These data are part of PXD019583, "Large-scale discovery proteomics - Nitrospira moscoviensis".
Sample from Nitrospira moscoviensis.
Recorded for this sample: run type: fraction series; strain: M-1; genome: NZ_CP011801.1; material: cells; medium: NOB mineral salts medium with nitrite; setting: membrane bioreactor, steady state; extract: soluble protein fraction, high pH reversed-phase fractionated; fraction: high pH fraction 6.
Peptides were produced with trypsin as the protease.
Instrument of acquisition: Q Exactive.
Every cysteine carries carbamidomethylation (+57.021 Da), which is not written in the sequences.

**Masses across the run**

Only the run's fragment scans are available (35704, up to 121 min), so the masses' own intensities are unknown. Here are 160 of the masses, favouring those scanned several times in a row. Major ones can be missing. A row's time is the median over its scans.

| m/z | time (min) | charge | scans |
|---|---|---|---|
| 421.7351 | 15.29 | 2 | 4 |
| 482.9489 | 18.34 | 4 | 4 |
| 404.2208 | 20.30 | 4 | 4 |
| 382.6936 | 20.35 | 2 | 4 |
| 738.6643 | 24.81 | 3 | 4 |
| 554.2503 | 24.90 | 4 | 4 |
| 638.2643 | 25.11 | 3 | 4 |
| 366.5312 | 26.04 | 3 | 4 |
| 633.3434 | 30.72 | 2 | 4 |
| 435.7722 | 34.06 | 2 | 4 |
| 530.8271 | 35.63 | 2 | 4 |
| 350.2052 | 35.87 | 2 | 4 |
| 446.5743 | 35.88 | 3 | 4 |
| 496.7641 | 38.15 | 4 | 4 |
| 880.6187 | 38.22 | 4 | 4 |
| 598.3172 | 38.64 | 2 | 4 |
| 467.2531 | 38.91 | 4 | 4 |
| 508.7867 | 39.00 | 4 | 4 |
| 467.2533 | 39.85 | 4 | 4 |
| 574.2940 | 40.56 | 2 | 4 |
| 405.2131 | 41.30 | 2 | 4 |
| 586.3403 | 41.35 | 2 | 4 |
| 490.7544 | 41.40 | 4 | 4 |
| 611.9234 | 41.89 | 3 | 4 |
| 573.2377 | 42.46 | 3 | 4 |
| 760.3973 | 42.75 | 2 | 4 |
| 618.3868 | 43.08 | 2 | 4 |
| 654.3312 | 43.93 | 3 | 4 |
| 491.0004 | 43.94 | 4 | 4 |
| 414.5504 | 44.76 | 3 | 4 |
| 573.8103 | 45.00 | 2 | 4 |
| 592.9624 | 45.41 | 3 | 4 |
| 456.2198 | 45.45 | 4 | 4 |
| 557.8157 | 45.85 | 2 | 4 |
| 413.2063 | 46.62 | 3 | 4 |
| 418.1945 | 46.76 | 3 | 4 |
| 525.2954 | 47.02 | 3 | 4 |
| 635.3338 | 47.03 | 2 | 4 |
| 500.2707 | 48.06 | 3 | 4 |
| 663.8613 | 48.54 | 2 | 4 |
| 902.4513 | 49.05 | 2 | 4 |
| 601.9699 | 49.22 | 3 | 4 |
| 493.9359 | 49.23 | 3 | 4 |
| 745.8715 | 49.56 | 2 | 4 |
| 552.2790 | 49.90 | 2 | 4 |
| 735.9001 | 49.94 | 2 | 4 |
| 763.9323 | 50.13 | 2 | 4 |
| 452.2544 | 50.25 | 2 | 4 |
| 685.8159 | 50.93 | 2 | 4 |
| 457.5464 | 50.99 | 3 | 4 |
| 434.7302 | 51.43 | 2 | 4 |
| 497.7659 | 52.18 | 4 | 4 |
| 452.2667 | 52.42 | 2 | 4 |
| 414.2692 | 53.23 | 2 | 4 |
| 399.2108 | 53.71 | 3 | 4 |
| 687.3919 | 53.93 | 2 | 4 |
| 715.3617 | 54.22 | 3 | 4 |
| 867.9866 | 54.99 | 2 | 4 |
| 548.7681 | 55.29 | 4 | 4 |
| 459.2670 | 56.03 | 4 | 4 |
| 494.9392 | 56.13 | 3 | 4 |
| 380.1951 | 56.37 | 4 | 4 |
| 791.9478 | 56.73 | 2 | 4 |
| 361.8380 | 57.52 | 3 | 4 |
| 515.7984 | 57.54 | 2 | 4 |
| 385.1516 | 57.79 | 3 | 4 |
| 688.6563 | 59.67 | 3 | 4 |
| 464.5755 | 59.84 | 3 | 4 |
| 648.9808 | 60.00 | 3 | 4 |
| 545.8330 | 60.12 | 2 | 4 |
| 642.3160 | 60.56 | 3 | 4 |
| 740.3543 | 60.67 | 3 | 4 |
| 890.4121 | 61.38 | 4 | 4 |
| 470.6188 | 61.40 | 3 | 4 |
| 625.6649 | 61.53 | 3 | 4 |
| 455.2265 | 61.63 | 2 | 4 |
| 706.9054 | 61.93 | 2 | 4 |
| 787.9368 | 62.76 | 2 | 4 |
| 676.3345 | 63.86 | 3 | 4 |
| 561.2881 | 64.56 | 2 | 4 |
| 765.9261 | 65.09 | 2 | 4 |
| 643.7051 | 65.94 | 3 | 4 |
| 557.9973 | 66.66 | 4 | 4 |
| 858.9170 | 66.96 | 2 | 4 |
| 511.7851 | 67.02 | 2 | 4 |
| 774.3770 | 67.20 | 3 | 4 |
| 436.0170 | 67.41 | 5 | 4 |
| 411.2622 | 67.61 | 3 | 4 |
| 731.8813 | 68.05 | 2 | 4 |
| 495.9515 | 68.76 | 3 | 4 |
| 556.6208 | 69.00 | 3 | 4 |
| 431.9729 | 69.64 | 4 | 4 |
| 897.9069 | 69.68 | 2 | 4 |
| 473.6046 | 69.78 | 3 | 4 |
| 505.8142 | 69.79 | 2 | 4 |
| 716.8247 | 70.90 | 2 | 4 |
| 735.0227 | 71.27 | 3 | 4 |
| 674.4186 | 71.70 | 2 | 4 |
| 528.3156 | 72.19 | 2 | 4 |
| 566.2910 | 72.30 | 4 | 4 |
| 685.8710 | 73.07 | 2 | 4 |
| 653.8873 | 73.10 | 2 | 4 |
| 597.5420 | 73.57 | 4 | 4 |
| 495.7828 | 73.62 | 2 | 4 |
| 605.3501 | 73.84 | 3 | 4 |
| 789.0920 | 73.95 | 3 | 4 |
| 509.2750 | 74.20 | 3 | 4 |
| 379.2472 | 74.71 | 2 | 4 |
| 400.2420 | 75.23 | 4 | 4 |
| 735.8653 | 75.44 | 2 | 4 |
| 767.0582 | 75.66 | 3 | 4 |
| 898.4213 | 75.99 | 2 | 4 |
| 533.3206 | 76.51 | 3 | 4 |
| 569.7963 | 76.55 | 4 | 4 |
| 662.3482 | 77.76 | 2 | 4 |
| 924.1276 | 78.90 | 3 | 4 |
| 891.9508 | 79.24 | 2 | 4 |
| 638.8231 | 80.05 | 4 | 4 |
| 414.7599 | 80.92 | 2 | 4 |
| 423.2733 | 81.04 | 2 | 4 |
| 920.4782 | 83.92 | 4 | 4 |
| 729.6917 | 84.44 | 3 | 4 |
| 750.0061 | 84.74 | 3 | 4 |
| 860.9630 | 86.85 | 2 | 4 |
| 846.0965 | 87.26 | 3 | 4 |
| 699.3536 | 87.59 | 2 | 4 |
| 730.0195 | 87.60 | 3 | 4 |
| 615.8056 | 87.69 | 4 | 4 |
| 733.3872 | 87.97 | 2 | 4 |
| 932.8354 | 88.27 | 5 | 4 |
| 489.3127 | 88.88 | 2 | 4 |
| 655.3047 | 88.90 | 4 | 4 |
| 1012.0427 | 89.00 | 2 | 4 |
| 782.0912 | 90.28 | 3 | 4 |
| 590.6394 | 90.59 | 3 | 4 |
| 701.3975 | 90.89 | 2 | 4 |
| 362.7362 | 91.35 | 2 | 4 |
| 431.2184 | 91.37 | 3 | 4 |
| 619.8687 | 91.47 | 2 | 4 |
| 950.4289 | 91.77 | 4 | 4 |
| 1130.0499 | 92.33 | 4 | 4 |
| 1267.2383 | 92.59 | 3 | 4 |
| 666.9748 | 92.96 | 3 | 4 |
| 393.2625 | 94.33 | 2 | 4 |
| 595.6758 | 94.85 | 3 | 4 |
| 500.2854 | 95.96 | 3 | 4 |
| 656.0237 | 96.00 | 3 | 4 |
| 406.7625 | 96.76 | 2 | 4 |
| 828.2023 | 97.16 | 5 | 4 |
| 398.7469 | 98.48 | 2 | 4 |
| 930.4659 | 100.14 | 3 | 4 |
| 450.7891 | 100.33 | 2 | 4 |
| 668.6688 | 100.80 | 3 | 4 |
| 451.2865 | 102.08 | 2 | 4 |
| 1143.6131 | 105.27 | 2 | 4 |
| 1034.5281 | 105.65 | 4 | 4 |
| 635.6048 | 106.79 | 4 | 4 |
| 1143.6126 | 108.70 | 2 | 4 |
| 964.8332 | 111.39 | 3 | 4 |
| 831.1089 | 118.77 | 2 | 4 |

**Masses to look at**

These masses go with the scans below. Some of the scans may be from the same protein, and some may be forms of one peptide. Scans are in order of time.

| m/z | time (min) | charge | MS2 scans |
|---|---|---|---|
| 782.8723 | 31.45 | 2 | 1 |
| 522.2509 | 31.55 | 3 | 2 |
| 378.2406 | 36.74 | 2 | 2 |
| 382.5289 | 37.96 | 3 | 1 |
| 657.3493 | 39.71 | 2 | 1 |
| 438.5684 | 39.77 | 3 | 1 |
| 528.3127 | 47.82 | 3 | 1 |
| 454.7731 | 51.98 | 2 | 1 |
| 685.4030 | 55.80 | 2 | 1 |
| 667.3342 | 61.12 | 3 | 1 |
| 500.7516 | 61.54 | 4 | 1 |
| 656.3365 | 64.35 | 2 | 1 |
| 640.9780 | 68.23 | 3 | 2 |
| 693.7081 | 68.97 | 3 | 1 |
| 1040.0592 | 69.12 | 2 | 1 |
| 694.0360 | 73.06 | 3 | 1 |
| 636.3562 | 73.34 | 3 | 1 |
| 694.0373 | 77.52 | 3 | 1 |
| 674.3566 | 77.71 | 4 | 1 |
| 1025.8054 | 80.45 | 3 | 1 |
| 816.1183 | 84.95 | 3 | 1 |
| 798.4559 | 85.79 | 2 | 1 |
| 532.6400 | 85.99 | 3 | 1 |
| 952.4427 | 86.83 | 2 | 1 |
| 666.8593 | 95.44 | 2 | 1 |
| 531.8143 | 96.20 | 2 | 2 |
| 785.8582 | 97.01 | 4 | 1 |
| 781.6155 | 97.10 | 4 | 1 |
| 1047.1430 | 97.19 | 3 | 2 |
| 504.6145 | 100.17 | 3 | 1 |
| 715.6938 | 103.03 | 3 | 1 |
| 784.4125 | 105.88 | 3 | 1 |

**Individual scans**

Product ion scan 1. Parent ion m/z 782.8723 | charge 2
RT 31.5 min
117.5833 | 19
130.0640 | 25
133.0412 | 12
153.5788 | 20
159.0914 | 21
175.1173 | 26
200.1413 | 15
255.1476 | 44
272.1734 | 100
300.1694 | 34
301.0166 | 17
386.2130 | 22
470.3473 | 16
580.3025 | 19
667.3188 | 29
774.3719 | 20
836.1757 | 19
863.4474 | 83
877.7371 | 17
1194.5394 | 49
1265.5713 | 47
Leading candidate: WLAGGGCPVSGHNPR
Conf.: very strong
Protein: Putative Cytochrome P450 (NITMOv2_0520, A0A0K2G7L5)
Fragment annotation: {"133.0412": "immonium C(cam)", "159.0914": "immonium W", "175.1173": "y1", "255.1476": "y2-NH3", "272.1734": "y2", "300.1694": "b2", "386.2130": "y3", "580.3025": "y5", "667.3188": "y6", "774.3719": "precursor-NH3++", "863.4474": "y8", "1194.5394": "y12", "1265.5713": "y13"}

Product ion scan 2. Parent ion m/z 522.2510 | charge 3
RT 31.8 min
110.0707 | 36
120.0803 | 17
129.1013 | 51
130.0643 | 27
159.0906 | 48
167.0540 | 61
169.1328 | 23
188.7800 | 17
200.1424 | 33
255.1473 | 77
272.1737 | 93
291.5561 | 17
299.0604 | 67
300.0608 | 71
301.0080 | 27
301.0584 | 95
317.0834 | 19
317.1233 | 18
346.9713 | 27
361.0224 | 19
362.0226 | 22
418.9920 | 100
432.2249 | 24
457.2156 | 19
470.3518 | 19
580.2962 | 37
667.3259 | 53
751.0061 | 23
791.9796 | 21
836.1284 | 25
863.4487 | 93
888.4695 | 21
Same neutral mass as scan 1, at another charge and at about the same time. The peaks in common include scan 1's y2, y5, y6 and y8.
Leading candidate: WLAGGGCPVSGHNPR
Conf.: strong
Protein: Putative Cytochrome P450 (NITMOv2_0520, A0A0K2G7L5)
Fragment annotation: {"110.0707": "immonium H", "159.0906": "immonium W", "255.1473": "y2-NH3", "272.1737": "y2", "432.2249": "y8++", "580.2962": "y5", "667.3259": "y6", "863.4487": "y8"}

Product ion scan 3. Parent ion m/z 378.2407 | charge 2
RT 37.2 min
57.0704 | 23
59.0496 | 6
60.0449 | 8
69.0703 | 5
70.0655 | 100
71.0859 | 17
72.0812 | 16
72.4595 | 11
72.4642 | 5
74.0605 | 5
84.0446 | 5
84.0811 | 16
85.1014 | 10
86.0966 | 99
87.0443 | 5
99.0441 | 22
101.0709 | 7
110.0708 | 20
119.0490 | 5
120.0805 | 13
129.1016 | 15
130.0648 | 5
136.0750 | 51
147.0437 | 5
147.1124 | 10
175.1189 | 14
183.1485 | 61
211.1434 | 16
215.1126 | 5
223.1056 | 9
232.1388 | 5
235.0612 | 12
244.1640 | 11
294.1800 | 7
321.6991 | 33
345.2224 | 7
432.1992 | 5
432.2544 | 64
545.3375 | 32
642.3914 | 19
Leading candidate: IPLSLGR
Conf.: very strong
Protein: Uncharacterized protein (NITMOv2_1731, A0A0K2GB05)
Fragment annotation: {"60.0449": "immonium S", "70.0655": "immonium P", "86.0966": "immonium L/I", "175.1189": "y1", "183.1485": "a2", "211.1434": "b2", "215.1126": "y2-NH3", "232.1388": "y2", "321.6991": "y6++", "345.2224": "y3", "432.2544": "y4", "545.3375": "y5", "642.3914": "y6"}

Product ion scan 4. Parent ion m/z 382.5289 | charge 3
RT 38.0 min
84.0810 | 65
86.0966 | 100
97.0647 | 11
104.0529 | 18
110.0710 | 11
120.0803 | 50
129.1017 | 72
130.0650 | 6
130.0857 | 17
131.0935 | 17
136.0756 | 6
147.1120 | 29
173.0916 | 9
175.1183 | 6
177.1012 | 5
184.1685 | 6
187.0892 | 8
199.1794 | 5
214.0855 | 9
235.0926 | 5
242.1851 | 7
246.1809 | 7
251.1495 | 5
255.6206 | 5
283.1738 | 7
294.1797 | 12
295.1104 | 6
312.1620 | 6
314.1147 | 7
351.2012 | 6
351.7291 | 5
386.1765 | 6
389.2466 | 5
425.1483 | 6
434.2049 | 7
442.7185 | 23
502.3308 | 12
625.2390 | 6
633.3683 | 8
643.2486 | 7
Leading candidate: KLEICHAM[Oxidation]K
Conf.: moderate
Protein: Uncharacterized protein (NITMOv2_2092, A0A0K2GCD0), if the peptide is right
Fragment annotation: {"84.0810": "immonium K-NH3", "86.0966": "immonium L/I", "104.0529": "immonium M", "110.0710": "immonium H", "129.1017": "y1-H2O", "130.0857": "y1-NH3", "147.1120": "y1", "242.1851": "b2"}

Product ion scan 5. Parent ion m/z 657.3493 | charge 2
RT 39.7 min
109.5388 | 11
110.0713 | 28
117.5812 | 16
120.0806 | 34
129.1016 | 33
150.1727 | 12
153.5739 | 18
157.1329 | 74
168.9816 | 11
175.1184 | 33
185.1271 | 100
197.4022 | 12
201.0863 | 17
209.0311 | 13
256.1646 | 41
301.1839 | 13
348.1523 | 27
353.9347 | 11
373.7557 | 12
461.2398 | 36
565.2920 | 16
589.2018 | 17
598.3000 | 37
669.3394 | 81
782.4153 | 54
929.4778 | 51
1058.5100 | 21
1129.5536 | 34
Leading candidate: ALAEFIAHSQAR
Conf.: very strong
Protein: Putative Cytochrome P450 (NITMOv2_0520, A0A0K2G7L5)
Fragment annotation: {"110.0713": "immonium H", "120.0806": "immonium F", "157.1329": "a2", "175.1184": "y1", "185.1271": "b2", "201.0863": "internal-AE", "256.1646": "b3", "348.1523": "internal-AEF", "461.2398": "y4", "565.2920": "y10++", "598.3000": "y5", "669.3394": "y6", "782.4153": "y7", "929.4778": "y8", "1058.5100": "y9", "1129.5536": "y10"}

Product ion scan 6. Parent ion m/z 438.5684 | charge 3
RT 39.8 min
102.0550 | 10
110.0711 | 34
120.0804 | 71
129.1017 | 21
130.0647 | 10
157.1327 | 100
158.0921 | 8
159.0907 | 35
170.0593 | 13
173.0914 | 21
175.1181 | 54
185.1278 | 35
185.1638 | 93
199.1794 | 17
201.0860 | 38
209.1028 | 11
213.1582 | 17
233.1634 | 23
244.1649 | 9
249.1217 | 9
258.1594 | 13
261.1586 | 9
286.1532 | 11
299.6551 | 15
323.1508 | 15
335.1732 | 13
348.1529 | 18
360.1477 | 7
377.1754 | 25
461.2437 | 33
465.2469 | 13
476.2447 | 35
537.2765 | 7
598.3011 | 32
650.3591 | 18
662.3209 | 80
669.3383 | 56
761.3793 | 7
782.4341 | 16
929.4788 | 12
Same neutral mass as scan 5, at another charge and at about the same time. The peaks in common include scan 5's b2, y1, y4, y5 and y6.
Leading candidate: ALAEFIAHSQAR
Conf.: very strong
Protein: Putative Cytochrome P450 (NITMOv2_0520, A0A0K2G7L5)
Fragment annotation: {"102.0550": "immonium E", "110.0711": "immonium H", "120.0804": "immonium F", "157.1327": "a2", "158.0921": "y1-NH3", "173.0914": "internal-AE-CO", "175.1181": "y1", "185.1278": "b2", "201.0860": "internal-AE", "209.1028": "internal-AH", "233.1634": "internal-FI-CO", "261.1586": "internal-FI", "299.6551": "y5++", "335.1732": "y6++", "348.1529": "internal-AEF", "461.2437": "y4", "465.2469": "y8++", "598.3011": "y5", "669.3383": "y6"}

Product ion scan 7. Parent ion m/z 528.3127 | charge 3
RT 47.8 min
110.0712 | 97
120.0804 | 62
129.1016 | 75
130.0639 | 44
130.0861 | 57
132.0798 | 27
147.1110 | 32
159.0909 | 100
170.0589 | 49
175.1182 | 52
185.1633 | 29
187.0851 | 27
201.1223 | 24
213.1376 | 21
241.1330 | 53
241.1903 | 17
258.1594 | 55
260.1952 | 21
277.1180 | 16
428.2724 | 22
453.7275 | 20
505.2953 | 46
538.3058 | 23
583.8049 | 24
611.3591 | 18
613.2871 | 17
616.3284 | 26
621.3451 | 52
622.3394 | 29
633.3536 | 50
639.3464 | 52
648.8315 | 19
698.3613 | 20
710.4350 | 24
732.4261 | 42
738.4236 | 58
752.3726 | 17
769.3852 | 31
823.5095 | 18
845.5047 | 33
Leading candidate: GRGPVATVLVQSGTLK
Conf.: very strong
Protein: Translation initiation factor IF-2 (infB, A0A0K2GJQ7)
Fragment annotation: {"129.1016": "y1-H2O", "130.0861": "y1-NH3", "147.1110": "y1", "201.1223": "y4-NH3++", "260.1952": "y2", "505.2953": "y5", "538.3058": "b6", "616.3284": "y6-NH3", "621.3451": "b7-H2O", "633.3536": "y6", "732.4261": "y7", "738.4236": "b8", "845.5047": "y8"}

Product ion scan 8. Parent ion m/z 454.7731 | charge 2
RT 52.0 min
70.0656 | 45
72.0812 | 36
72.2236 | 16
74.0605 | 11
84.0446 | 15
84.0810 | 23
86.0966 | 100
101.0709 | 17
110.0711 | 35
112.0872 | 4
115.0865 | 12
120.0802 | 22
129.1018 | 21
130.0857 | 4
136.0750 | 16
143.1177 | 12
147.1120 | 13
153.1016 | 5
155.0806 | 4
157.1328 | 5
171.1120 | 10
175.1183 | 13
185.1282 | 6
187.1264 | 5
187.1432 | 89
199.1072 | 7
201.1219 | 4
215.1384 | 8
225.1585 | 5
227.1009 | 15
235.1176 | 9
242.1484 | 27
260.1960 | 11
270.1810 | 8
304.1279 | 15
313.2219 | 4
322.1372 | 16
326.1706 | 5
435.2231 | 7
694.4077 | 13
Leading candidate: TISSFILK
Conf.: very weak
Protein: Uncharacterized protein (NITMOv2_3297, A0A0K2GFF1), if the peptide is right
Fragment annotation: {"74.0605": "a1", "84.0810": "immonium K-NH3", "86.0966": "immonium L/I", "120.0802": "immonium F", "129.1018": "y1-H2O", "130.0857": "y1-NH3", "147.1120": "y1", "187.1432": "a2", "215.1384": "b2", "260.1960": "y2", "304.1279": "internal-SSF-H2O", "322.1372": "internal-SSF", "435.2231": "internal-ISSF", "694.4077": "y6"}

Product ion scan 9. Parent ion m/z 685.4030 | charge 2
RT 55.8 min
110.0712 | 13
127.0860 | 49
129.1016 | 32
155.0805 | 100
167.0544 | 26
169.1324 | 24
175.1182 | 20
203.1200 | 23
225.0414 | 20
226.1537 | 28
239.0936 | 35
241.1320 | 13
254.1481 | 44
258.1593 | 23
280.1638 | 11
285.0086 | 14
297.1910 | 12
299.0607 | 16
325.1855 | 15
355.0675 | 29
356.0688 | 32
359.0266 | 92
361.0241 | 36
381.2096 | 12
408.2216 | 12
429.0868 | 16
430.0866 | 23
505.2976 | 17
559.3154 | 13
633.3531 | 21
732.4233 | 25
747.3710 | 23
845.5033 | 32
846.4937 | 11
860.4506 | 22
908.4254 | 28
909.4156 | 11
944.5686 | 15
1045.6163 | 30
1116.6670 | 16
Compared with scan 7, this peptide measures about 213.12 Da lighter. Shared peaks include scan 7's y5, y6, y7 and y8. Shifted by that mass: that scan's b6 to 325.1855 (b4 here).
Leading candidate: GPVATVLVQSGTLK
Conf.: very strong
Protein: Translation initiation factor IF-2 (infB, A0A0K2GJQ7)
Fragment annotation: {"127.0860": "a2", "129.1016": "y1-H2O", "155.0805": "b2", "226.1537": "a3", "254.1481": "b3", "297.1910": "a4", "325.1855": "b4", "408.2216": "b5-H2O", "505.2976": "y5", "633.3531": "y6", "732.4233": "y7", "845.5033": "y8", "944.5686": "y9", "1045.6163": "y10", "1116.6670": "y11"}

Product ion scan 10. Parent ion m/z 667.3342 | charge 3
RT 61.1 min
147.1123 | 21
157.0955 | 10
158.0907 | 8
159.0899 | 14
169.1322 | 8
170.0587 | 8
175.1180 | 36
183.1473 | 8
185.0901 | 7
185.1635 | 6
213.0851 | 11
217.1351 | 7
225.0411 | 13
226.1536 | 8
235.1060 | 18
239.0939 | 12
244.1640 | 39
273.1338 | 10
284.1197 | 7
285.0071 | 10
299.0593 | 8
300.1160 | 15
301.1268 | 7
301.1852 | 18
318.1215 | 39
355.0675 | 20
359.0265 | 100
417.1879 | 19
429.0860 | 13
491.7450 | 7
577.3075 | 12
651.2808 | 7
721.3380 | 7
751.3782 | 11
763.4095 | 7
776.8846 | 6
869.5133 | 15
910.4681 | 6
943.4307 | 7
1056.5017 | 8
Leading candidate: SPDAKPVEEHFGFLMAPK
Conf.: strong
Protein: Putative Cytochrome P450 (NITMOv2_0520, A0A0K2G7L5)
Fragment annotation: {"147.1123": "y1", "157.0955": "a2", "185.0901": "b2", "226.1536": "y2-H2O", "244.1640": "y2", "284.1197": "internal-PDA", "300.1160": "b3", "721.3380": "b13++", "751.3782": "y13++", "763.4095": "y7", "910.4681": "y8"}

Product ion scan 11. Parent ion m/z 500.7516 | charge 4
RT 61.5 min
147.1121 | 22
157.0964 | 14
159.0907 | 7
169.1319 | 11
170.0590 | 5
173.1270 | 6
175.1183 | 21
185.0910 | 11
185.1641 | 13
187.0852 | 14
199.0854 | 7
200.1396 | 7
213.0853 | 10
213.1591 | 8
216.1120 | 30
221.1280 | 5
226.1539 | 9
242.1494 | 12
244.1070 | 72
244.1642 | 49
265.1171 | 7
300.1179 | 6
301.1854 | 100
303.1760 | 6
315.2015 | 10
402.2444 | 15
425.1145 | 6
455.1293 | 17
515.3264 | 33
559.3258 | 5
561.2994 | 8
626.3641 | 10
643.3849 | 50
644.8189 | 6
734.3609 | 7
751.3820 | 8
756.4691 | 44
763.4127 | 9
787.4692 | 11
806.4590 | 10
Same neutral mass as scan 10, at another charge and at about the same time. Recurring here: scan 10's b2, b3, y1, y2, y7 and y13++.
Leading candidate: SPDAKPVEEHFGFLMAPK
Conf.: strong
Protein: Putative Cytochrome P450 (NITMOv2_0520, A0A0K2G7L5)
Fragment annotation: {"147.1121": "y1", "157.0964": "a2", "185.0910": "b2", "226.1539": "y2-H2O", "244.1642": "y2", "300.1179": "b3", "315.2015": "y3", "559.3258": "y5", "751.3820": "y13++", "763.4127": "y7"}
Apparently also in the isolation window: GWIQLVQR/2 at m/z 500.29, with y1 175.1183, b2 244.1070, y2 303.1760, y3 402.2444, y4 515.3264, y5 643.3849, y6 756.4691

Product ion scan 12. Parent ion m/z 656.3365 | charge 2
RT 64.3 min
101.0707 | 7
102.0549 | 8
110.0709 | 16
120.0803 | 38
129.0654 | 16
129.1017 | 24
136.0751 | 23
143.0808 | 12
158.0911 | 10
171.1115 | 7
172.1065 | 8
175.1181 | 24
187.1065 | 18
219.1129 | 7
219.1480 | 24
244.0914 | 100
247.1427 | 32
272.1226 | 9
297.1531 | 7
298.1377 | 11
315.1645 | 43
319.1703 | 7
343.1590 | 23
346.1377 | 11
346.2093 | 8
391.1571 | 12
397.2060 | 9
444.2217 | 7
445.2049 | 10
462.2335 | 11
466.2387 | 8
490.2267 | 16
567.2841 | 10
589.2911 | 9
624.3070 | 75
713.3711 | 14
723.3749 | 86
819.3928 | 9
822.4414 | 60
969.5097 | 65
Leading candidate: AGDVFVVGTFSGR
Conf.: very strong
Protein: Translation initiation factor IF-2 (infB, A0A0K2GJQ7)
Fragment annotation: {"101.0707": "a2", "120.0803": "immonium F", "129.0654": "b2", "158.0911": "y1-NH3", "175.1181": "y1", "219.1480": "internal-VF-CO", "244.0914": "b3", "247.1427": "internal-VF", "272.1226": "internal-GDV", "315.1645": "a4", "319.1703": "y3", "343.1590": "b4", "346.2093": "internal-VFV", "462.2335": "a5", "466.2387": "y4", "490.2267": "b5", "567.2841": "y5", "589.2911": "b6", "624.3070": "y6", "723.3749": "y7", "822.4414": "y8", "969.5097": "y9"}

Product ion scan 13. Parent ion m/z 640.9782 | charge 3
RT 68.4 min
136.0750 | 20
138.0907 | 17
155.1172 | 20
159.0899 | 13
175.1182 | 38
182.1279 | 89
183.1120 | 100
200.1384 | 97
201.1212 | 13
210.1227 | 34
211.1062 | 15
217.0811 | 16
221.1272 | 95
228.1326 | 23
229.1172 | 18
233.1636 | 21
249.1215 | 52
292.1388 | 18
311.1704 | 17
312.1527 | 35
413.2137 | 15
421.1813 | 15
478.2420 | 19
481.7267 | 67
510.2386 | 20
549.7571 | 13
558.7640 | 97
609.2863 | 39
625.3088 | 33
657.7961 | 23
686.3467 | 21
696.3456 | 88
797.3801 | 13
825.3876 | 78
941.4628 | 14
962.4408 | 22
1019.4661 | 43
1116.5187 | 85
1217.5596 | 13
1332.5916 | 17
Leading candidate: QVTFLDTPGHEAFTAMR
Conf.: very strong
Protein: Translation initiation factor IF-2 (infB, A0A0K2GJQ7)
Fragment annotation: {"175.1182": "y1", "183.1120": "internal-VT-H2O", "200.1384": "a2", "201.1212": "internal-VT", "210.1227": "b2-H2O", "211.1062": "b2-NH3", "217.0811": "internal-DT", "221.1272": "internal-TF-CO", "228.1326": "b2", "229.1172": "internal-LD", "249.1215": "internal-TF", "292.1388": "internal-PGH", "311.1704": "b3-H2O", "312.1527": "b3-NH3", "421.1813": "internal-PGHE", "478.2420": "y4", "481.7267": "y8++", "510.2386": "y9++", "549.7571": "y10-H2O++", "558.7640": "y10++", "609.2863": "y11++", "625.3088": "y5", "657.7961": "y12-H2O++", "686.3467": "b6-H2O", "696.3456": "y6", "825.3876": "y7", "941.4628": "b9-H2O", "962.4408": "y8", "1019.4661": "y9", "1116.5187": "y10", "1217.5596": "y11", "1332.5916": "y12"}

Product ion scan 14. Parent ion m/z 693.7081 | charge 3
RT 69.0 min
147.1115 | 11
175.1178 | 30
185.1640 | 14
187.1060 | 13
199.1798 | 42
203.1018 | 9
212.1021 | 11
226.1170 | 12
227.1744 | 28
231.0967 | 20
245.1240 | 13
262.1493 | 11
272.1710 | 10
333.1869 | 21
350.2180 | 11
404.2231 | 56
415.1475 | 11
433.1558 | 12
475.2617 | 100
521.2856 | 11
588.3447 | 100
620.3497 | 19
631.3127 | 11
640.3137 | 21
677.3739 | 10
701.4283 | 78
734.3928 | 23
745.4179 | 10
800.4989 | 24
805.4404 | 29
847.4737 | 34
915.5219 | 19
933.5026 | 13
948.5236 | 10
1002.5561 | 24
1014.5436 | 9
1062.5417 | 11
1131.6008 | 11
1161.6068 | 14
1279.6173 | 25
Leading candidate: VIHNGVGGITESDVLLAAASR
Conf.: very strong
Protein: Translation initiation factor IF-2 (infB, A0A0K2GJQ7)
Fragment annotation: {"175.1178": "y1", "185.1640": "a2", "203.1018": "internal-TE-CO", "231.0967": "internal-TE", "245.1240": "y2-NH3", "262.1493": "y2", "333.1869": "y3", "350.2180": "b3", "404.2231": "y4", "433.1558": "internal-TESD", "475.2617": "y5", "521.2856": "b5", "588.3447": "y6", "620.3497": "b6", "631.3127": "b13-H2O++", "640.3137": "b13++", "677.3739": "b7", "701.4283": "y7", "734.3928": "b8", "800.4989": "y8", "847.4737": "b9", "915.5219": "y9", "948.5236": "b10", "1002.5561": "y10", "1131.6008": "y11", "1279.6173": "b13"}
Apparently also in the isolation window: LIVEGAPFTEIAK/2 at m/z 694.39, with y1 147.1115, b2 227.1744, y7 805.4404, y9 933.5026, y10 1062.5417, y11 1161.6068

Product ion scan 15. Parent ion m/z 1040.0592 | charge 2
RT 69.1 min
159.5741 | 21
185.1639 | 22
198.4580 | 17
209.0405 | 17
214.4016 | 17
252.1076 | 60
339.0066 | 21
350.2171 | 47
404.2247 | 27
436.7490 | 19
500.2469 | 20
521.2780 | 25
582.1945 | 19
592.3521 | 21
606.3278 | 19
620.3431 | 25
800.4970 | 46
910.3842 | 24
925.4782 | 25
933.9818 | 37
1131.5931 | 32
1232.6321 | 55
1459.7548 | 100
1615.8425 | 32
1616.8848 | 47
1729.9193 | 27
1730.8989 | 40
Same neutral mass as scan 14, in a different charge state and at about the same time. Shared peaks include scan 14's b3, b5, b6, y4, y8 and y11.
Leading candidate: VIHNGVGGITESDVLLAAASR
Conf.: strong
Protein: Translation initiation factor IF-2 (infB, A0A0K2GJQ7)
Fragment annotation: {"185.1639": "a2", "252.1076": "internal-HN", "350.2171": "b3", "404.2247": "y4", "521.2780": "b5", "592.3521": "a6", "620.3431": "b6", "800.4970": "y8", "925.4782": "y19-NH3++", "933.9818": "y19++", "1131.5931": "y11", "1232.6321": "y12", "1459.7548": "y15", "1615.8425": "y17", "1729.9193": "y18"}

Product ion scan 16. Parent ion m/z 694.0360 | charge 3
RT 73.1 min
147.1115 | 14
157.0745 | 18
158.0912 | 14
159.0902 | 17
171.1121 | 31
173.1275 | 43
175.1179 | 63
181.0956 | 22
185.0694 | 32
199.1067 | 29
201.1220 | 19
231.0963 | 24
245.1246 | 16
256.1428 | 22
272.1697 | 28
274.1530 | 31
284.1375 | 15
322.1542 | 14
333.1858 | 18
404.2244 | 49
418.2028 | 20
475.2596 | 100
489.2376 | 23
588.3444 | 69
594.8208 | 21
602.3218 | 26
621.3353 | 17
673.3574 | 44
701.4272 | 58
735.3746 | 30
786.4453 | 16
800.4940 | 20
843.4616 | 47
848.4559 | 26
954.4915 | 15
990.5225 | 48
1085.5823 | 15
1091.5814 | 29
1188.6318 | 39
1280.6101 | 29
Against scan 15, the neutral mass is about 0.98 Da heavier. Recurring here: that scan's y4 and y8. Moved by the same mass: scan 15's b6 to 621.3353.
Leading candidate: VIHN[Deamidated]GVGGITESDVLLAAASR
Conf.: strong
Protein: Translation initiation factor IF-2 (infB, A0A0K2GJQ7)
Fragment annotation: {"158.0912": "y1-NH3", "171.1121": "internal-GI", "175.1179": "y1", "231.0963": "internal-TE", "245.1246": "y2-NH3", "333.1858": "y3", "404.2244": "y4", "475.2596": "y5", "588.3444": "y6", "621.3353": "b6", "701.4272": "y7", "735.3746": "b8", "800.4940": "y8", "848.4559": "b9", "1280.6101": "b13"}

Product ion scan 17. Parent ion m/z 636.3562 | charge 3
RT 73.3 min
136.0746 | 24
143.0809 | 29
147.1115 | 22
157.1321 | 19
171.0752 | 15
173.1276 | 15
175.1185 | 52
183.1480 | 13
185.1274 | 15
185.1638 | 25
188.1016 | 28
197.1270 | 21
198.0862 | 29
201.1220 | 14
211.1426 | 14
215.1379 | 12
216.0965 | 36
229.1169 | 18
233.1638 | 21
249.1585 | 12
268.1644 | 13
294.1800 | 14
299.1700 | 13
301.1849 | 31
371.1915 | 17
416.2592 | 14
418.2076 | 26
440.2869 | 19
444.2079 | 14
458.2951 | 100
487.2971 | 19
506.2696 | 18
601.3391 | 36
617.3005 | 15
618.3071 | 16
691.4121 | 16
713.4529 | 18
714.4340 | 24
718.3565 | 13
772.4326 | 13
Leading candidate: QLAKPAVLDADALNALAGR
Conf.: strong
Protein: Bifunctional NAD(P)H-hydrate repair enzyme (nnr, A0A0K2GIS6)
Fragment annotation: {"175.1185": "y1", "416.2592": "y4", "487.2971": "y5", "601.3391": "y6", "691.4121": "b7-NH3"}

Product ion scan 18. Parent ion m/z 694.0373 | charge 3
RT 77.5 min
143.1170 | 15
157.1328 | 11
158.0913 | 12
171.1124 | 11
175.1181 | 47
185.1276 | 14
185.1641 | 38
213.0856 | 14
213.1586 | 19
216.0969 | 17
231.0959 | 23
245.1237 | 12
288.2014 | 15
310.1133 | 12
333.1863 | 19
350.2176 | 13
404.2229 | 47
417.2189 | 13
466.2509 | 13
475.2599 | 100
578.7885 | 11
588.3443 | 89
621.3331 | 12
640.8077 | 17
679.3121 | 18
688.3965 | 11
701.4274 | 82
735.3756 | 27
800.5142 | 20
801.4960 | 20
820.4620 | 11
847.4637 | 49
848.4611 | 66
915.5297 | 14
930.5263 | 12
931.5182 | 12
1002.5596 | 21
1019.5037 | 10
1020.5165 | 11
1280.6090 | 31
The same precursor as scan 16, but 4 min later. Shared peaks include scan 16's b9, b13, y1, y3, y4, y5, y6 and y7.
Leading candidate: VIHN[Deamidated]GVGGITESDVLLAAASR
Conf.: strong
Protein: Translation initiation factor IF-2 (infB, A0A0K2GJQ7)
Fragment annotation: {"143.1170": "internal-GI-CO", "157.1328": "internal-LA-CO", "158.0913": "y1-NH3", "171.1124": "internal-GI", "175.1181": "y1", "185.1276": "internal-LA", "185.1641": "a2", "213.0856": "internal-TE-H2O", "213.1586": "b2", "231.0959": "internal-TE", "245.1237": "y2-NH3", "310.1133": "internal-HN[Deamidated]G", "333.1863": "y3", "350.2176": "b3", "404.2229": "y4", "466.2509": "b10-H2O++", "475.2599": "y5", "588.3443": "y6", "621.3331": "b6", "640.8077": "b13++", "701.4274": "y7", "735.3756": "b8", "820.4620": "a9", "848.4611": "b9", "915.5297": "y9", "1002.5596": "y10", "1280.6090": "b13"}

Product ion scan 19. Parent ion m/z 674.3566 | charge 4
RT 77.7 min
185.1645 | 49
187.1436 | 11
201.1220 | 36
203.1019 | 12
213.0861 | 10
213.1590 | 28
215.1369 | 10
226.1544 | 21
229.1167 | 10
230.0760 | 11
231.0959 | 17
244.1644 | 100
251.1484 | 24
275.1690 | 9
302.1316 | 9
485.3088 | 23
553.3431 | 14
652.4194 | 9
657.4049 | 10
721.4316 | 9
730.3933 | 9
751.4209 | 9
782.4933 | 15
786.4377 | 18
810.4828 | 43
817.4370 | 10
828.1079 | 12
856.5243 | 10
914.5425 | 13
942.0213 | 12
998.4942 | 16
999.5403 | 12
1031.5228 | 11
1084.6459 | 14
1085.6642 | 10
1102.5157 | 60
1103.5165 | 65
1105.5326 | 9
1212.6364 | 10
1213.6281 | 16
Leading candidate: SVRPIVSAIN[Deamidated]DETVTLDFNHPLAGK
Conf.: weak
Other contenders: SVRPIVSAINDETVTLDFNHPLAGK picked at isotope +1 (weak)
Protein: Peptidyl-prolyl cis-trans isomerase (NITMOv2_1710, A0A0K2GB06)
Fragment annotation (top candidate): {"275.1690": "y3", "485.3088": "y5", "553.3431": "b5", "652.4194": "b6", "721.4316": "b7-H2O", "782.4933": "a8", "810.4828": "b8", "998.4942": "y9", "1212.6364": "y11"}

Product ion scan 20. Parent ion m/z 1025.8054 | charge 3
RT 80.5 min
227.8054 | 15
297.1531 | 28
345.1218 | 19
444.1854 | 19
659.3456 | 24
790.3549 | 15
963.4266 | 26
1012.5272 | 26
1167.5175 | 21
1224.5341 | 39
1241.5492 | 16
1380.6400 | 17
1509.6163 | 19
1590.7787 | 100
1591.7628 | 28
Leading candidate: IQKGEYWGTGQGGFGGNLGGFGGGTSGEGWR picked at isotope +1
Conf.: weak
Protein: TPM domain-containing protein (NITMOv2_2391, A0A0K2GCW7), if the peptide is right
Fragment annotation: {"963.4266": "y10", "1167.5175": "y12", "1224.5341": "y13"}

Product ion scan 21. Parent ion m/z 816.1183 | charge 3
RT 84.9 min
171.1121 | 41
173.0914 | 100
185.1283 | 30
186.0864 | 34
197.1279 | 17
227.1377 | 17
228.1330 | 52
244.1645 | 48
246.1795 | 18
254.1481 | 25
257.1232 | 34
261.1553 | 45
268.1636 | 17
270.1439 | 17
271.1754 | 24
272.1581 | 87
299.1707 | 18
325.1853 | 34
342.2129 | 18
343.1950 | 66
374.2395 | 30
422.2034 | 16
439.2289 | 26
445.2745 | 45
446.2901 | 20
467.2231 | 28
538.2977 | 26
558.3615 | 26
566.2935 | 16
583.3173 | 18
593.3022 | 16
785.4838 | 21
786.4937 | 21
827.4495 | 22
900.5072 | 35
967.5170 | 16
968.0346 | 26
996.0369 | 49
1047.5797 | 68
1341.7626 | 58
Leading candidate: TAVAIGPGLSTHPETVELVQSLVK
Conf.: strong
Protein: Bifunctional NAD(P)H-hydrate repair enzyme (nnr, A0A0K2GIS6)
Fragment annotation: {"171.1121": "internal-AV", "173.0914": "b2", "185.1283": "internal-AI", "228.1330": "internal-VQ", "244.1645": "a3", "246.1795": "y2", "254.1481": "b3-H2O", "268.1636": "internal-IGP", "272.1581": "b3", "325.1853": "b4-H2O", "343.1950": "b4", "439.2289": "internal-LSTH", "446.2901": "y4", "593.3022": "internal-PGLSTH", "786.4937": "y7", "967.5170": "y18++", "996.0369": "y19++", "1341.7626": "y12"}

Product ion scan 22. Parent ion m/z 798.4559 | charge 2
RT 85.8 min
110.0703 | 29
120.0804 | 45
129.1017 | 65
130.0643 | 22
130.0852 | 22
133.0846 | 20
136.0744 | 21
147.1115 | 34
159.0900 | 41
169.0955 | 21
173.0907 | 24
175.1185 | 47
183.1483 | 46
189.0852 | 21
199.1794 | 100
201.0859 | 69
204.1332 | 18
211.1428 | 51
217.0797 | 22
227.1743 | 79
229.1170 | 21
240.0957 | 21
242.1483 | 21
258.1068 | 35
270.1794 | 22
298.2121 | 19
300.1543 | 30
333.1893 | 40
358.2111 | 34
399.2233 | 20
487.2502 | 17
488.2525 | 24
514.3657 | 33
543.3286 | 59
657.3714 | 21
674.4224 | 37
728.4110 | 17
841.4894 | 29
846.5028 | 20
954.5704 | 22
Leading candidate: LLASEQILANPIWK
Conf.: very strong
Protein: Uncharacterized protein (NITMOv2_2092, A0A0K2GCD0)
Fragment annotation: {"129.1017": "y1-H2O", "130.0852": "y1-NH3", "147.1115": "y1", "159.0900": "immonium W", "199.1794": "a2", "227.1743": "b2", "298.2121": "b3", "333.1893": "y2", "543.3286": "y4", "657.3714": "y5", "728.4110": "y6", "841.4894": "y7", "954.5704": "y8"}

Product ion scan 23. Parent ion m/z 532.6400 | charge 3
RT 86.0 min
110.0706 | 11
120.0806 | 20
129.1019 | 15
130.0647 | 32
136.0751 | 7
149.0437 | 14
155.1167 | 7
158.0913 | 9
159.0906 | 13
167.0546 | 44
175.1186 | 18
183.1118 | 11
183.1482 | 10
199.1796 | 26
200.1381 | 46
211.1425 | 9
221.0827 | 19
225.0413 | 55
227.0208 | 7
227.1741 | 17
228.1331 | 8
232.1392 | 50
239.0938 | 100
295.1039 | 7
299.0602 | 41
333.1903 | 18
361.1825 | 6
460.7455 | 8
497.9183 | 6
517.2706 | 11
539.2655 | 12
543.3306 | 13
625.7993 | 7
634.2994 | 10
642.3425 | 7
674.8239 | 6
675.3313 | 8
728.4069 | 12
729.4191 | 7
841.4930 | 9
The same neutral mass as scan 22, at another charge and at about the same time. Recurring here: that scan's b2, y2, y4, y6 and y7.
Leading candidate: LLASEQILANPIWK
Conf.: strong
Protein: Uncharacterized protein (NITMOv2_2092, A0A0K2GCD0)
Fragment annotation: {"129.1019": "y1-H2O", "159.0906": "immonium W", "199.1796": "a2", "227.1741": "b2", "333.1903": "y2", "543.3306": "y4", "642.3425": "b6", "728.4069": "y6", "841.4930": "y7"}

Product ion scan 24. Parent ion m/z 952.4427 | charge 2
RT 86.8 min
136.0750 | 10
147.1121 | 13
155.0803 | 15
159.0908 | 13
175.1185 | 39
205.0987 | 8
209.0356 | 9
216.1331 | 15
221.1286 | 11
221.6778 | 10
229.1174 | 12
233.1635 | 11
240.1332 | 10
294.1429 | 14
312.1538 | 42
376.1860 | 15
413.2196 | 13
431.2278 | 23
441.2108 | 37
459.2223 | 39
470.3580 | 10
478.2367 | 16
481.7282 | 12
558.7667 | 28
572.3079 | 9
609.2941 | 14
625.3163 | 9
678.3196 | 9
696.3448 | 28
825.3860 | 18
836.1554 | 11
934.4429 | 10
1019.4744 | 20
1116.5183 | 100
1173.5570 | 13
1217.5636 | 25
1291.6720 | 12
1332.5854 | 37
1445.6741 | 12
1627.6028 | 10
Compared with scan 13, this peptide measures about 17.04 Da lighter. Recurring here: scan 13's y7, y8++, y9, y10, y10++, y11, y11++ and y12.
Leading candidate: [Gln->pyro-Glu]-QVTFLDTPGHEAFTAMR
Conf.: strong
Protein: Translation initiation factor IF-2 (infB, A0A0K2GJQ7)
Fragment annotation: {"155.0803": "internal-PG", "175.1185": "y1", "229.1174": "internal-LD", "294.1429": "b3-H2O", "312.1538": "b3", "376.1860": "internal-FLD", "431.2278": "a4", "441.2108": "b4-H2O", "459.2223": "b4", "478.2367": "y4", "481.7282": "y8++", "558.7667": "y10++", "572.3079": "b5", "609.2941": "y11++", "625.3163": "y5", "696.3448": "y6", "825.3860": "y7", "1019.4744": "y9", "1116.5183": "y10", "1217.5636": "y11", "1332.5854": "y12", "1445.6741": "y13"}

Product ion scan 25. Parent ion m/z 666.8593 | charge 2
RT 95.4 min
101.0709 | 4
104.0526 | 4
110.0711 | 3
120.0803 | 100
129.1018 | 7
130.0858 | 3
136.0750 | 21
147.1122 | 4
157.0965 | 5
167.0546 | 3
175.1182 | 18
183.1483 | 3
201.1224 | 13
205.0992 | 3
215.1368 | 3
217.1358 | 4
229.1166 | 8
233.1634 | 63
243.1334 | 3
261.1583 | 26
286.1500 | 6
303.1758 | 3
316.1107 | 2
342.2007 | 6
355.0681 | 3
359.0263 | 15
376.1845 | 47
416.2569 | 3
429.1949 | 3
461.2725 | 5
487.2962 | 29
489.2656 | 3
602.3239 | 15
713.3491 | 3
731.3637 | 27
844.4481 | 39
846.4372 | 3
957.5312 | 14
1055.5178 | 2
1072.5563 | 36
Leading candidate: FLDILEDALQR
Conf.: very strong
Protein: Plasmid stabilization system protein (NITMOv2_1885, A0A0K2GBH6)
Fragment annotation: {"101.0709": "immonium Q", "120.0803": "immonium F", "175.1182": "y1", "201.1224": "internal-LD-CO", "215.1368": "internal-LE-CO", "229.1166": "internal-LD", "233.1634": "a2", "243.1334": "internal-LE", "261.1583": "b2", "286.1500": "y2-NH3", "303.1758": "y2", "316.1107": "internal-EDA", "342.2007": "internal-LDI", "376.1845": "b3", "416.2569": "y3", "429.1949": "internal-LEDA", "461.2725": "a4", "487.2962": "y4", "489.2656": "b4", "602.3239": "y5", "713.3491": "y6-H2O", "731.3637": "y6", "844.4481": "y7", "957.5312": "y8", "1072.5563": "y9"}

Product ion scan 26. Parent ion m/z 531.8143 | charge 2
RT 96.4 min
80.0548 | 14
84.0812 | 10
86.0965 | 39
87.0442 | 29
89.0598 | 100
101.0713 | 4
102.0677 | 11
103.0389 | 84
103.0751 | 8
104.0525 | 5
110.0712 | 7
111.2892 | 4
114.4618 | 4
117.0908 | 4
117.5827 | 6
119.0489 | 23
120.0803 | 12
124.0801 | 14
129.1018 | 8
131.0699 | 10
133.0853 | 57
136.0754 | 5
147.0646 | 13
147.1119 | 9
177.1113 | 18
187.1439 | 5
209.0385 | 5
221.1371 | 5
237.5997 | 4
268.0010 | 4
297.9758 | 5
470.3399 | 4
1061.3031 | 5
Leading candidate: not identified

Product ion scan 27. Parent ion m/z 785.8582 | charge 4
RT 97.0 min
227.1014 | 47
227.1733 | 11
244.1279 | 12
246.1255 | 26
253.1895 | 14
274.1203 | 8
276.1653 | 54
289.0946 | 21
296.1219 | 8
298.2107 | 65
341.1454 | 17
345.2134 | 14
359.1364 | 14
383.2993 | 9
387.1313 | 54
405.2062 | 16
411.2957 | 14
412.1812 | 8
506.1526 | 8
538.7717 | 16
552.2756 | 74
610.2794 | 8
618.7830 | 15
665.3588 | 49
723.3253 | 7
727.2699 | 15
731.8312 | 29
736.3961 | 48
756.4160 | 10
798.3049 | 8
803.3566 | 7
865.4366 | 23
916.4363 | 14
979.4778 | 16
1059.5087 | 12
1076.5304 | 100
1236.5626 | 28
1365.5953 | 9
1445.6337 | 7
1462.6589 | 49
Leading candidate: ALLITDECISCGACLPECPNEAIFETR picked at isotope +1
Conf.: very strong
Protein: Putative ferredoxin-like protein YfhL (yfhL, A0A0K2GJ12)
Fragment annotation: {"227.1014": "internal-PE", "227.1733": "internal-LL", "246.1255": "internal-CI-CO", "274.1203": "internal-CI", "276.1653": "y2", "289.0946": "internal-CGA", "298.2107": "b3", "341.1454": "internal-PNE", "383.2993": "a4", "387.1313": "internal-PEC", "405.2062": "y3", "411.2957": "b4", "412.1812": "internal-PNEA", "506.1526": "internal-TDEC", "538.7717": "y9++", "552.2756": "y4", "618.7830": "y10++", "665.3588": "y5", "723.3253": "y12-NH3++", "727.2699": "internal-PECPNE", "731.8312": "y12++", "736.3961": "y6", "756.4160": "b7", "865.4366": "y7", "916.4363": "b8", "979.4778": "y8", "1059.5087": "y9-NH3", "1076.5304": "y9", "1236.5626": "y10", "1365.5953": "y11", "1445.6337": "y12-NH3", "1462.6589": "y12"}

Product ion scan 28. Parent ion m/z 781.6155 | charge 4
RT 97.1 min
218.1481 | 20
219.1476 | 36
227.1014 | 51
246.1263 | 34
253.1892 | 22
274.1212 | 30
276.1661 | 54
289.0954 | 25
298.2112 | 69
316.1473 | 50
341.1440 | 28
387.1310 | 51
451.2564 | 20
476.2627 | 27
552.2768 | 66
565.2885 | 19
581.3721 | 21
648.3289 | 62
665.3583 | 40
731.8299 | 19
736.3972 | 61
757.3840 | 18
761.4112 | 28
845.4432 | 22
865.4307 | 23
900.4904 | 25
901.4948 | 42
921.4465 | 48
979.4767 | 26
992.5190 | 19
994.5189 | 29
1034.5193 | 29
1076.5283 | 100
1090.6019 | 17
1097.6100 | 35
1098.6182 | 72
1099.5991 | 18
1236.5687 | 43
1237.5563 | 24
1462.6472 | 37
Leading candidate: ALLITAECINCGACLPECPNEAIFETR picked at isotope +1
Conf.: strong
Protein: Putative ferredoxin-like protein YfhL (yfhL, A0A0K2GAZ5)
Fragment annotation: {"227.1014": "internal-PE", "246.1263": "internal-CI-CO", "274.1212": "internal-CI", "276.1661": "y2", "289.0954": "internal-CGA", "298.2112": "b3", "341.1440": "internal-PNE", "387.1310": "internal-PEC", "552.2768": "y4", "648.3289": "y5-NH3", "665.3583": "y5", "731.8299": "y12++", "736.3972": "y6", "865.4307": "y7", "979.4767": "y8", "1076.5283": "y9", "1236.5687": "y10", "1462.6472": "y12"}

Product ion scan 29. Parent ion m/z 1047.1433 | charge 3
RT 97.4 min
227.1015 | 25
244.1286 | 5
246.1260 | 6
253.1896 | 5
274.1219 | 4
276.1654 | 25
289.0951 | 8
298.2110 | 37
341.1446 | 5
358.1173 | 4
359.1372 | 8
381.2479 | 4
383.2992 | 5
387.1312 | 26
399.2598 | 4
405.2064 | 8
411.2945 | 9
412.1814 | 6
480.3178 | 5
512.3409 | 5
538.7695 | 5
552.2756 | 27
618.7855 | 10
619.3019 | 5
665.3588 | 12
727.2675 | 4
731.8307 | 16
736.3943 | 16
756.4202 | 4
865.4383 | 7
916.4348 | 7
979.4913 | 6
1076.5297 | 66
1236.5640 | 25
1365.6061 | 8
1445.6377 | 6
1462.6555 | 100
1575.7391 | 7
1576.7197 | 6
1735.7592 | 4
Leading candidate: ALLITDECISCGACLPECPNEAIFETR
Conf.: very strong
Protein: Putative ferredoxin-like protein YfhL (yfhL, A0A0K2GJ12)
Fragment annotation: {"227.1015": "internal-PE", "246.1260": "internal-CI-CO", "274.1219": "internal-CI", "276.1654": "y2", "289.0951": "internal-CGA", "298.2110": "b3", "341.1446": "internal-PNE", "383.2992": "a4", "387.1312": "internal-PEC", "405.2064": "y3", "411.2945": "b4", "412.1814": "internal-PNEA", "512.3409": "b5", "538.7695": "y9++", "552.2756": "y4", "618.7855": "y10++", "665.3588": "y5", "727.2675": "internal-PECPNE", "731.8307": "y12++", "736.3943": "y6", "865.4383": "y7", "916.4348": "b8", "1076.5297": "y9", "1236.5640": "y10", "1365.6061": "y11", "1445.6377": "y12-NH3", "1462.6555": "y12", "1575.7391": "y13", "1735.7592": "y14"}

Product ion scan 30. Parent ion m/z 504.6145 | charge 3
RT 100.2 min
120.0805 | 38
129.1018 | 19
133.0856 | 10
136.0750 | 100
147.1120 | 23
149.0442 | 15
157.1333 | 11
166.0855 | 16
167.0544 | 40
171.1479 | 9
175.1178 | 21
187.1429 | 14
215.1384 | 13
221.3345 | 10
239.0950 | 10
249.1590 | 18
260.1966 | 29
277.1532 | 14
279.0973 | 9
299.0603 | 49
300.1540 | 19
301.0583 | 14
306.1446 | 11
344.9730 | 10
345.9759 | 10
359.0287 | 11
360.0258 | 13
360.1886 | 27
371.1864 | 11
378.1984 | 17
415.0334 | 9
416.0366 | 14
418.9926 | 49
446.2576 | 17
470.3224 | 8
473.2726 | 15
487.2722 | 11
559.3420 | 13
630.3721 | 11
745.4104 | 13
Leading candidate: LYTIIYDAIADIK
Conf.: very strong
Protein: Translation initiation factor IF-2 (infB, A0A0K2GJQ7)
Fragment annotation: {"129.1018": "y1-H2O", "136.0750": "immonium Y", "147.1120": "y1", "249.1590": "a2", "260.1966": "y2", "277.1532": "b2", "300.1540": "internal-DAI", "360.1886": "b3-H2O", "378.1984": "b3", "446.2576": "y4", "473.2726": "b4-H2O", "559.3420": "y5", "630.3721": "y6", "745.4104": "y7"}

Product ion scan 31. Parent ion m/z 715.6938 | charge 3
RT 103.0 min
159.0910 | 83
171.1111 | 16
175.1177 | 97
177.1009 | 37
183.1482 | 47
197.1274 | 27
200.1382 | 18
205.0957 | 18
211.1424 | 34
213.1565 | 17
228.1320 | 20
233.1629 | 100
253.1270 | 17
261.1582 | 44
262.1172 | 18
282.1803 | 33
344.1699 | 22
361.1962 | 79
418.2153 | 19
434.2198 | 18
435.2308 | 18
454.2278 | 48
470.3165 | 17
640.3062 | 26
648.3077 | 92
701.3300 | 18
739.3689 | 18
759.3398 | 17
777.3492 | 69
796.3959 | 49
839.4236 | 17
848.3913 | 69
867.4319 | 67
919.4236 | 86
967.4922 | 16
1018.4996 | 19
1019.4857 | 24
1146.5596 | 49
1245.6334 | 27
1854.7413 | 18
Leading candidate: FLPLAGDWVGAVAAEGTEWR
Conf.: very strong
Protein: Putative 4'-phosphopantetheinyl transferase HetI (NITMOv2_2460, A0A0K2GD50)
Fragment annotation: {"159.0910": "immonium W", "171.1111": "internal-AV", "175.1177": "y1", "183.1482": "internal-LP-CO", "211.1424": "internal-LP", "228.1320": "internal-VGA", "233.1629": "a2", "261.1582": "b2", "282.1803": "internal-PLA", "344.1699": "y2-NH3", "361.1962": "y2", "454.2278": "internal-PLAGD", "640.3062": "internal-PLAGDW", "648.3077": "y5", "759.3398": "y6-H2O", "777.3492": "y6", "848.3913": "y7", "919.4236": "y8", "1018.4996": "y9", "1146.5596": "y11", "1245.6334": "y12"}

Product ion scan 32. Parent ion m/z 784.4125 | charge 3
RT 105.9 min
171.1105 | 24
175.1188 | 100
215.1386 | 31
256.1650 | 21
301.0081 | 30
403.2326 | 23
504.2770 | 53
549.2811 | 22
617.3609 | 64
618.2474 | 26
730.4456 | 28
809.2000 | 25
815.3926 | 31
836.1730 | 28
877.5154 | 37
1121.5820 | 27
Leading candidate: TTVSGILTTGEGLEDFLLTLDR
Conf.: strong
Protein: Protein NO VEIN C-terminal domain-containing protein (NITMOv2_2043, A0A0K2GBY8)
Fragment annotation: {"175.1188": "y1", "215.1386": "internal-LT", "403.2326": "y3", "504.2770": "y4", "617.3609": "y5", "730.4456": "y6", "877.5154": "y7", "1121.5820": "y9"}

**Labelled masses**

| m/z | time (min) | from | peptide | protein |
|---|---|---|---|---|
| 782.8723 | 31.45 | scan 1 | WLAGGGCPVSGHNPR | Putative Cytochrome P450 (A0A0K2G7L5) |
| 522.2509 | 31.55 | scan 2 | WLAGGGCPVSGHNPR | Putative Cytochrome P450 (A0A0K2G7L5) |
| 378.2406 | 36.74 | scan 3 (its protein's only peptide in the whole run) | IPLSLGR | Uncharacterized protein (A0A0K2GB05) (rests on one peptide) |
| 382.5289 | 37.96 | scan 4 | KLEICHAM[Oxidation]K (uncertain) | Uncharacterized protein (A0A0K2GCD0), if the peptide is right |
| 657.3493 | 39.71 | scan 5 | ALAEFIAHSQAR | Putative Cytochrome P450 (A0A0K2G7L5) |
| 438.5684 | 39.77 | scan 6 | ALAEFIAHSQAR | Putative Cytochrome P450 (A0A0K2G7L5) |
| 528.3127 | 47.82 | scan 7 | GRGPVATVLVQSGTLK | infB |
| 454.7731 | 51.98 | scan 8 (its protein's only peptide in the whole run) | TISSFILK (only a guess) | Uncharacterized protein (A0A0K2GFF1), if the peptide is right (rests on one peptide) |
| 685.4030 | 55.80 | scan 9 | GPVATVLVQSGTLK | infB |
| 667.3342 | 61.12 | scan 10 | SPDAKPVEEHFGFLMAPK | Putative Cytochrome P450 (A0A0K2G7L5) |
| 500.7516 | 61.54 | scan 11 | SPDAKPVEEHFGFLMAPK | Putative Cytochrome P450 (A0A0K2G7L5) |
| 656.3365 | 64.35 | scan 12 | AGDVFVVGTFSGR | infB |
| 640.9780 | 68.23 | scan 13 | QVTFLDTPGHEAFTAMR | infB |
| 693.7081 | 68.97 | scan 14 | VIHNGVGGITESDVLLAAASR | infB |
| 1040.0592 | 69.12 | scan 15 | VIHNGVGGITESDVLLAAASR | infB |
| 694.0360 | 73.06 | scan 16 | VIHN[Deamidated]GVGGITESDVLLAAASR | infB |
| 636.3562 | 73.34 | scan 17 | QLAKPAVLDADALNALAGR | nnr |
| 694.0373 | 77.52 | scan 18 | VIHN[Deamidated]GVGGITESDVLLAAASR | infB |
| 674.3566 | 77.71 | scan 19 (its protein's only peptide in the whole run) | SVRPIVSAIN[Deamidated]DETVTLDFNHPLAGK (uncertain) | Peptidyl-prolyl cis-trans isomerase (A0A0K2GB06) (rests on one peptide) |
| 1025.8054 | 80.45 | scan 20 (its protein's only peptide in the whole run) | IQKGEYWGTGQGGFGGNLGGFGGGTSGEGWR picked at isotope +1 (uncertain) | TPM domain-containing protein (A0A0K2GCW7), if the peptide is right (rests on one peptide) |
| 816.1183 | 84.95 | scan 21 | TAVAIGPGLSTHPETVELVQSLVK | nnr |
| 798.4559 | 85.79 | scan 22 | LLASEQILANPIWK | Uncharacterized protein (A0A0K2GCD0) |
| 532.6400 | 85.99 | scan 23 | LLASEQILANPIWK | Uncharacterized protein (A0A0K2GCD0) |
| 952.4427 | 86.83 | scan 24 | [Gln->pyro-Glu]-QVTFLDTPGHEAFTAMR | infB |
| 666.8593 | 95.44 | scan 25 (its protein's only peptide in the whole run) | FLDILEDALQR | Plasmid stabilization system protein (A0A0K2GBH6) (rests on one peptide) |
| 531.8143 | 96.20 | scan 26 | unknown | - |
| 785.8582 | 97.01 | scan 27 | ALLITDECISCGACLPECPNEAIFETR picked at isotope +1 | yfhL |
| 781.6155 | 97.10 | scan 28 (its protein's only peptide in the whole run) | ALLITAECINCGACLPECPNEAIFETR picked at isotope +1 | yfhL (rests on one peptide) |
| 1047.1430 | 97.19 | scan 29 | ALLITDECISCGACLPECPNEAIFETR | yfhL |
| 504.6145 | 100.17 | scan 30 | LYTIIYDAIADIK | infB |
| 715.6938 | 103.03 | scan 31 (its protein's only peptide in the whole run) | FLPLAGDWVGAVAAEGTEWR | Putative 4'-phosphopantetheinyl transferase HetI (A0A0K2GD50) (rests on one peptide) |
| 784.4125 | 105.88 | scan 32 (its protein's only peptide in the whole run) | TTVSGILTTGEGLEDFLLTLDR | Protein NO VEIN C-terminal domain-containing protein (A0A0K2GBY8) (rests on one peptide) |

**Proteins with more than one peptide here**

- Scans 1, 2, 5, 6, 10 and 11: 3 peptides of Putative Cytochrome P450 (NITMOv2_0520, A0A0K2G7L5). These scans cover residues 245-256, 415-429 and 467-484 of its 515 residues.
- Scans 7, 9, 12, 13, 14, 15, 16, 18, 24 and 30: 6 peptides of Translation initiation factor IF-2 (infB, A0A0K2GJQ7). These scans cover residues 387-403, 525-553, 668-688 and 715-727 of its 838 residues.
- Scans 17 and 21: 2 peptides of Bifunctional NAD(P)H-hydrate repair enzyme (nnr, A0A0K2GIS6). These scans cover residues 330-372 of its 518 residues.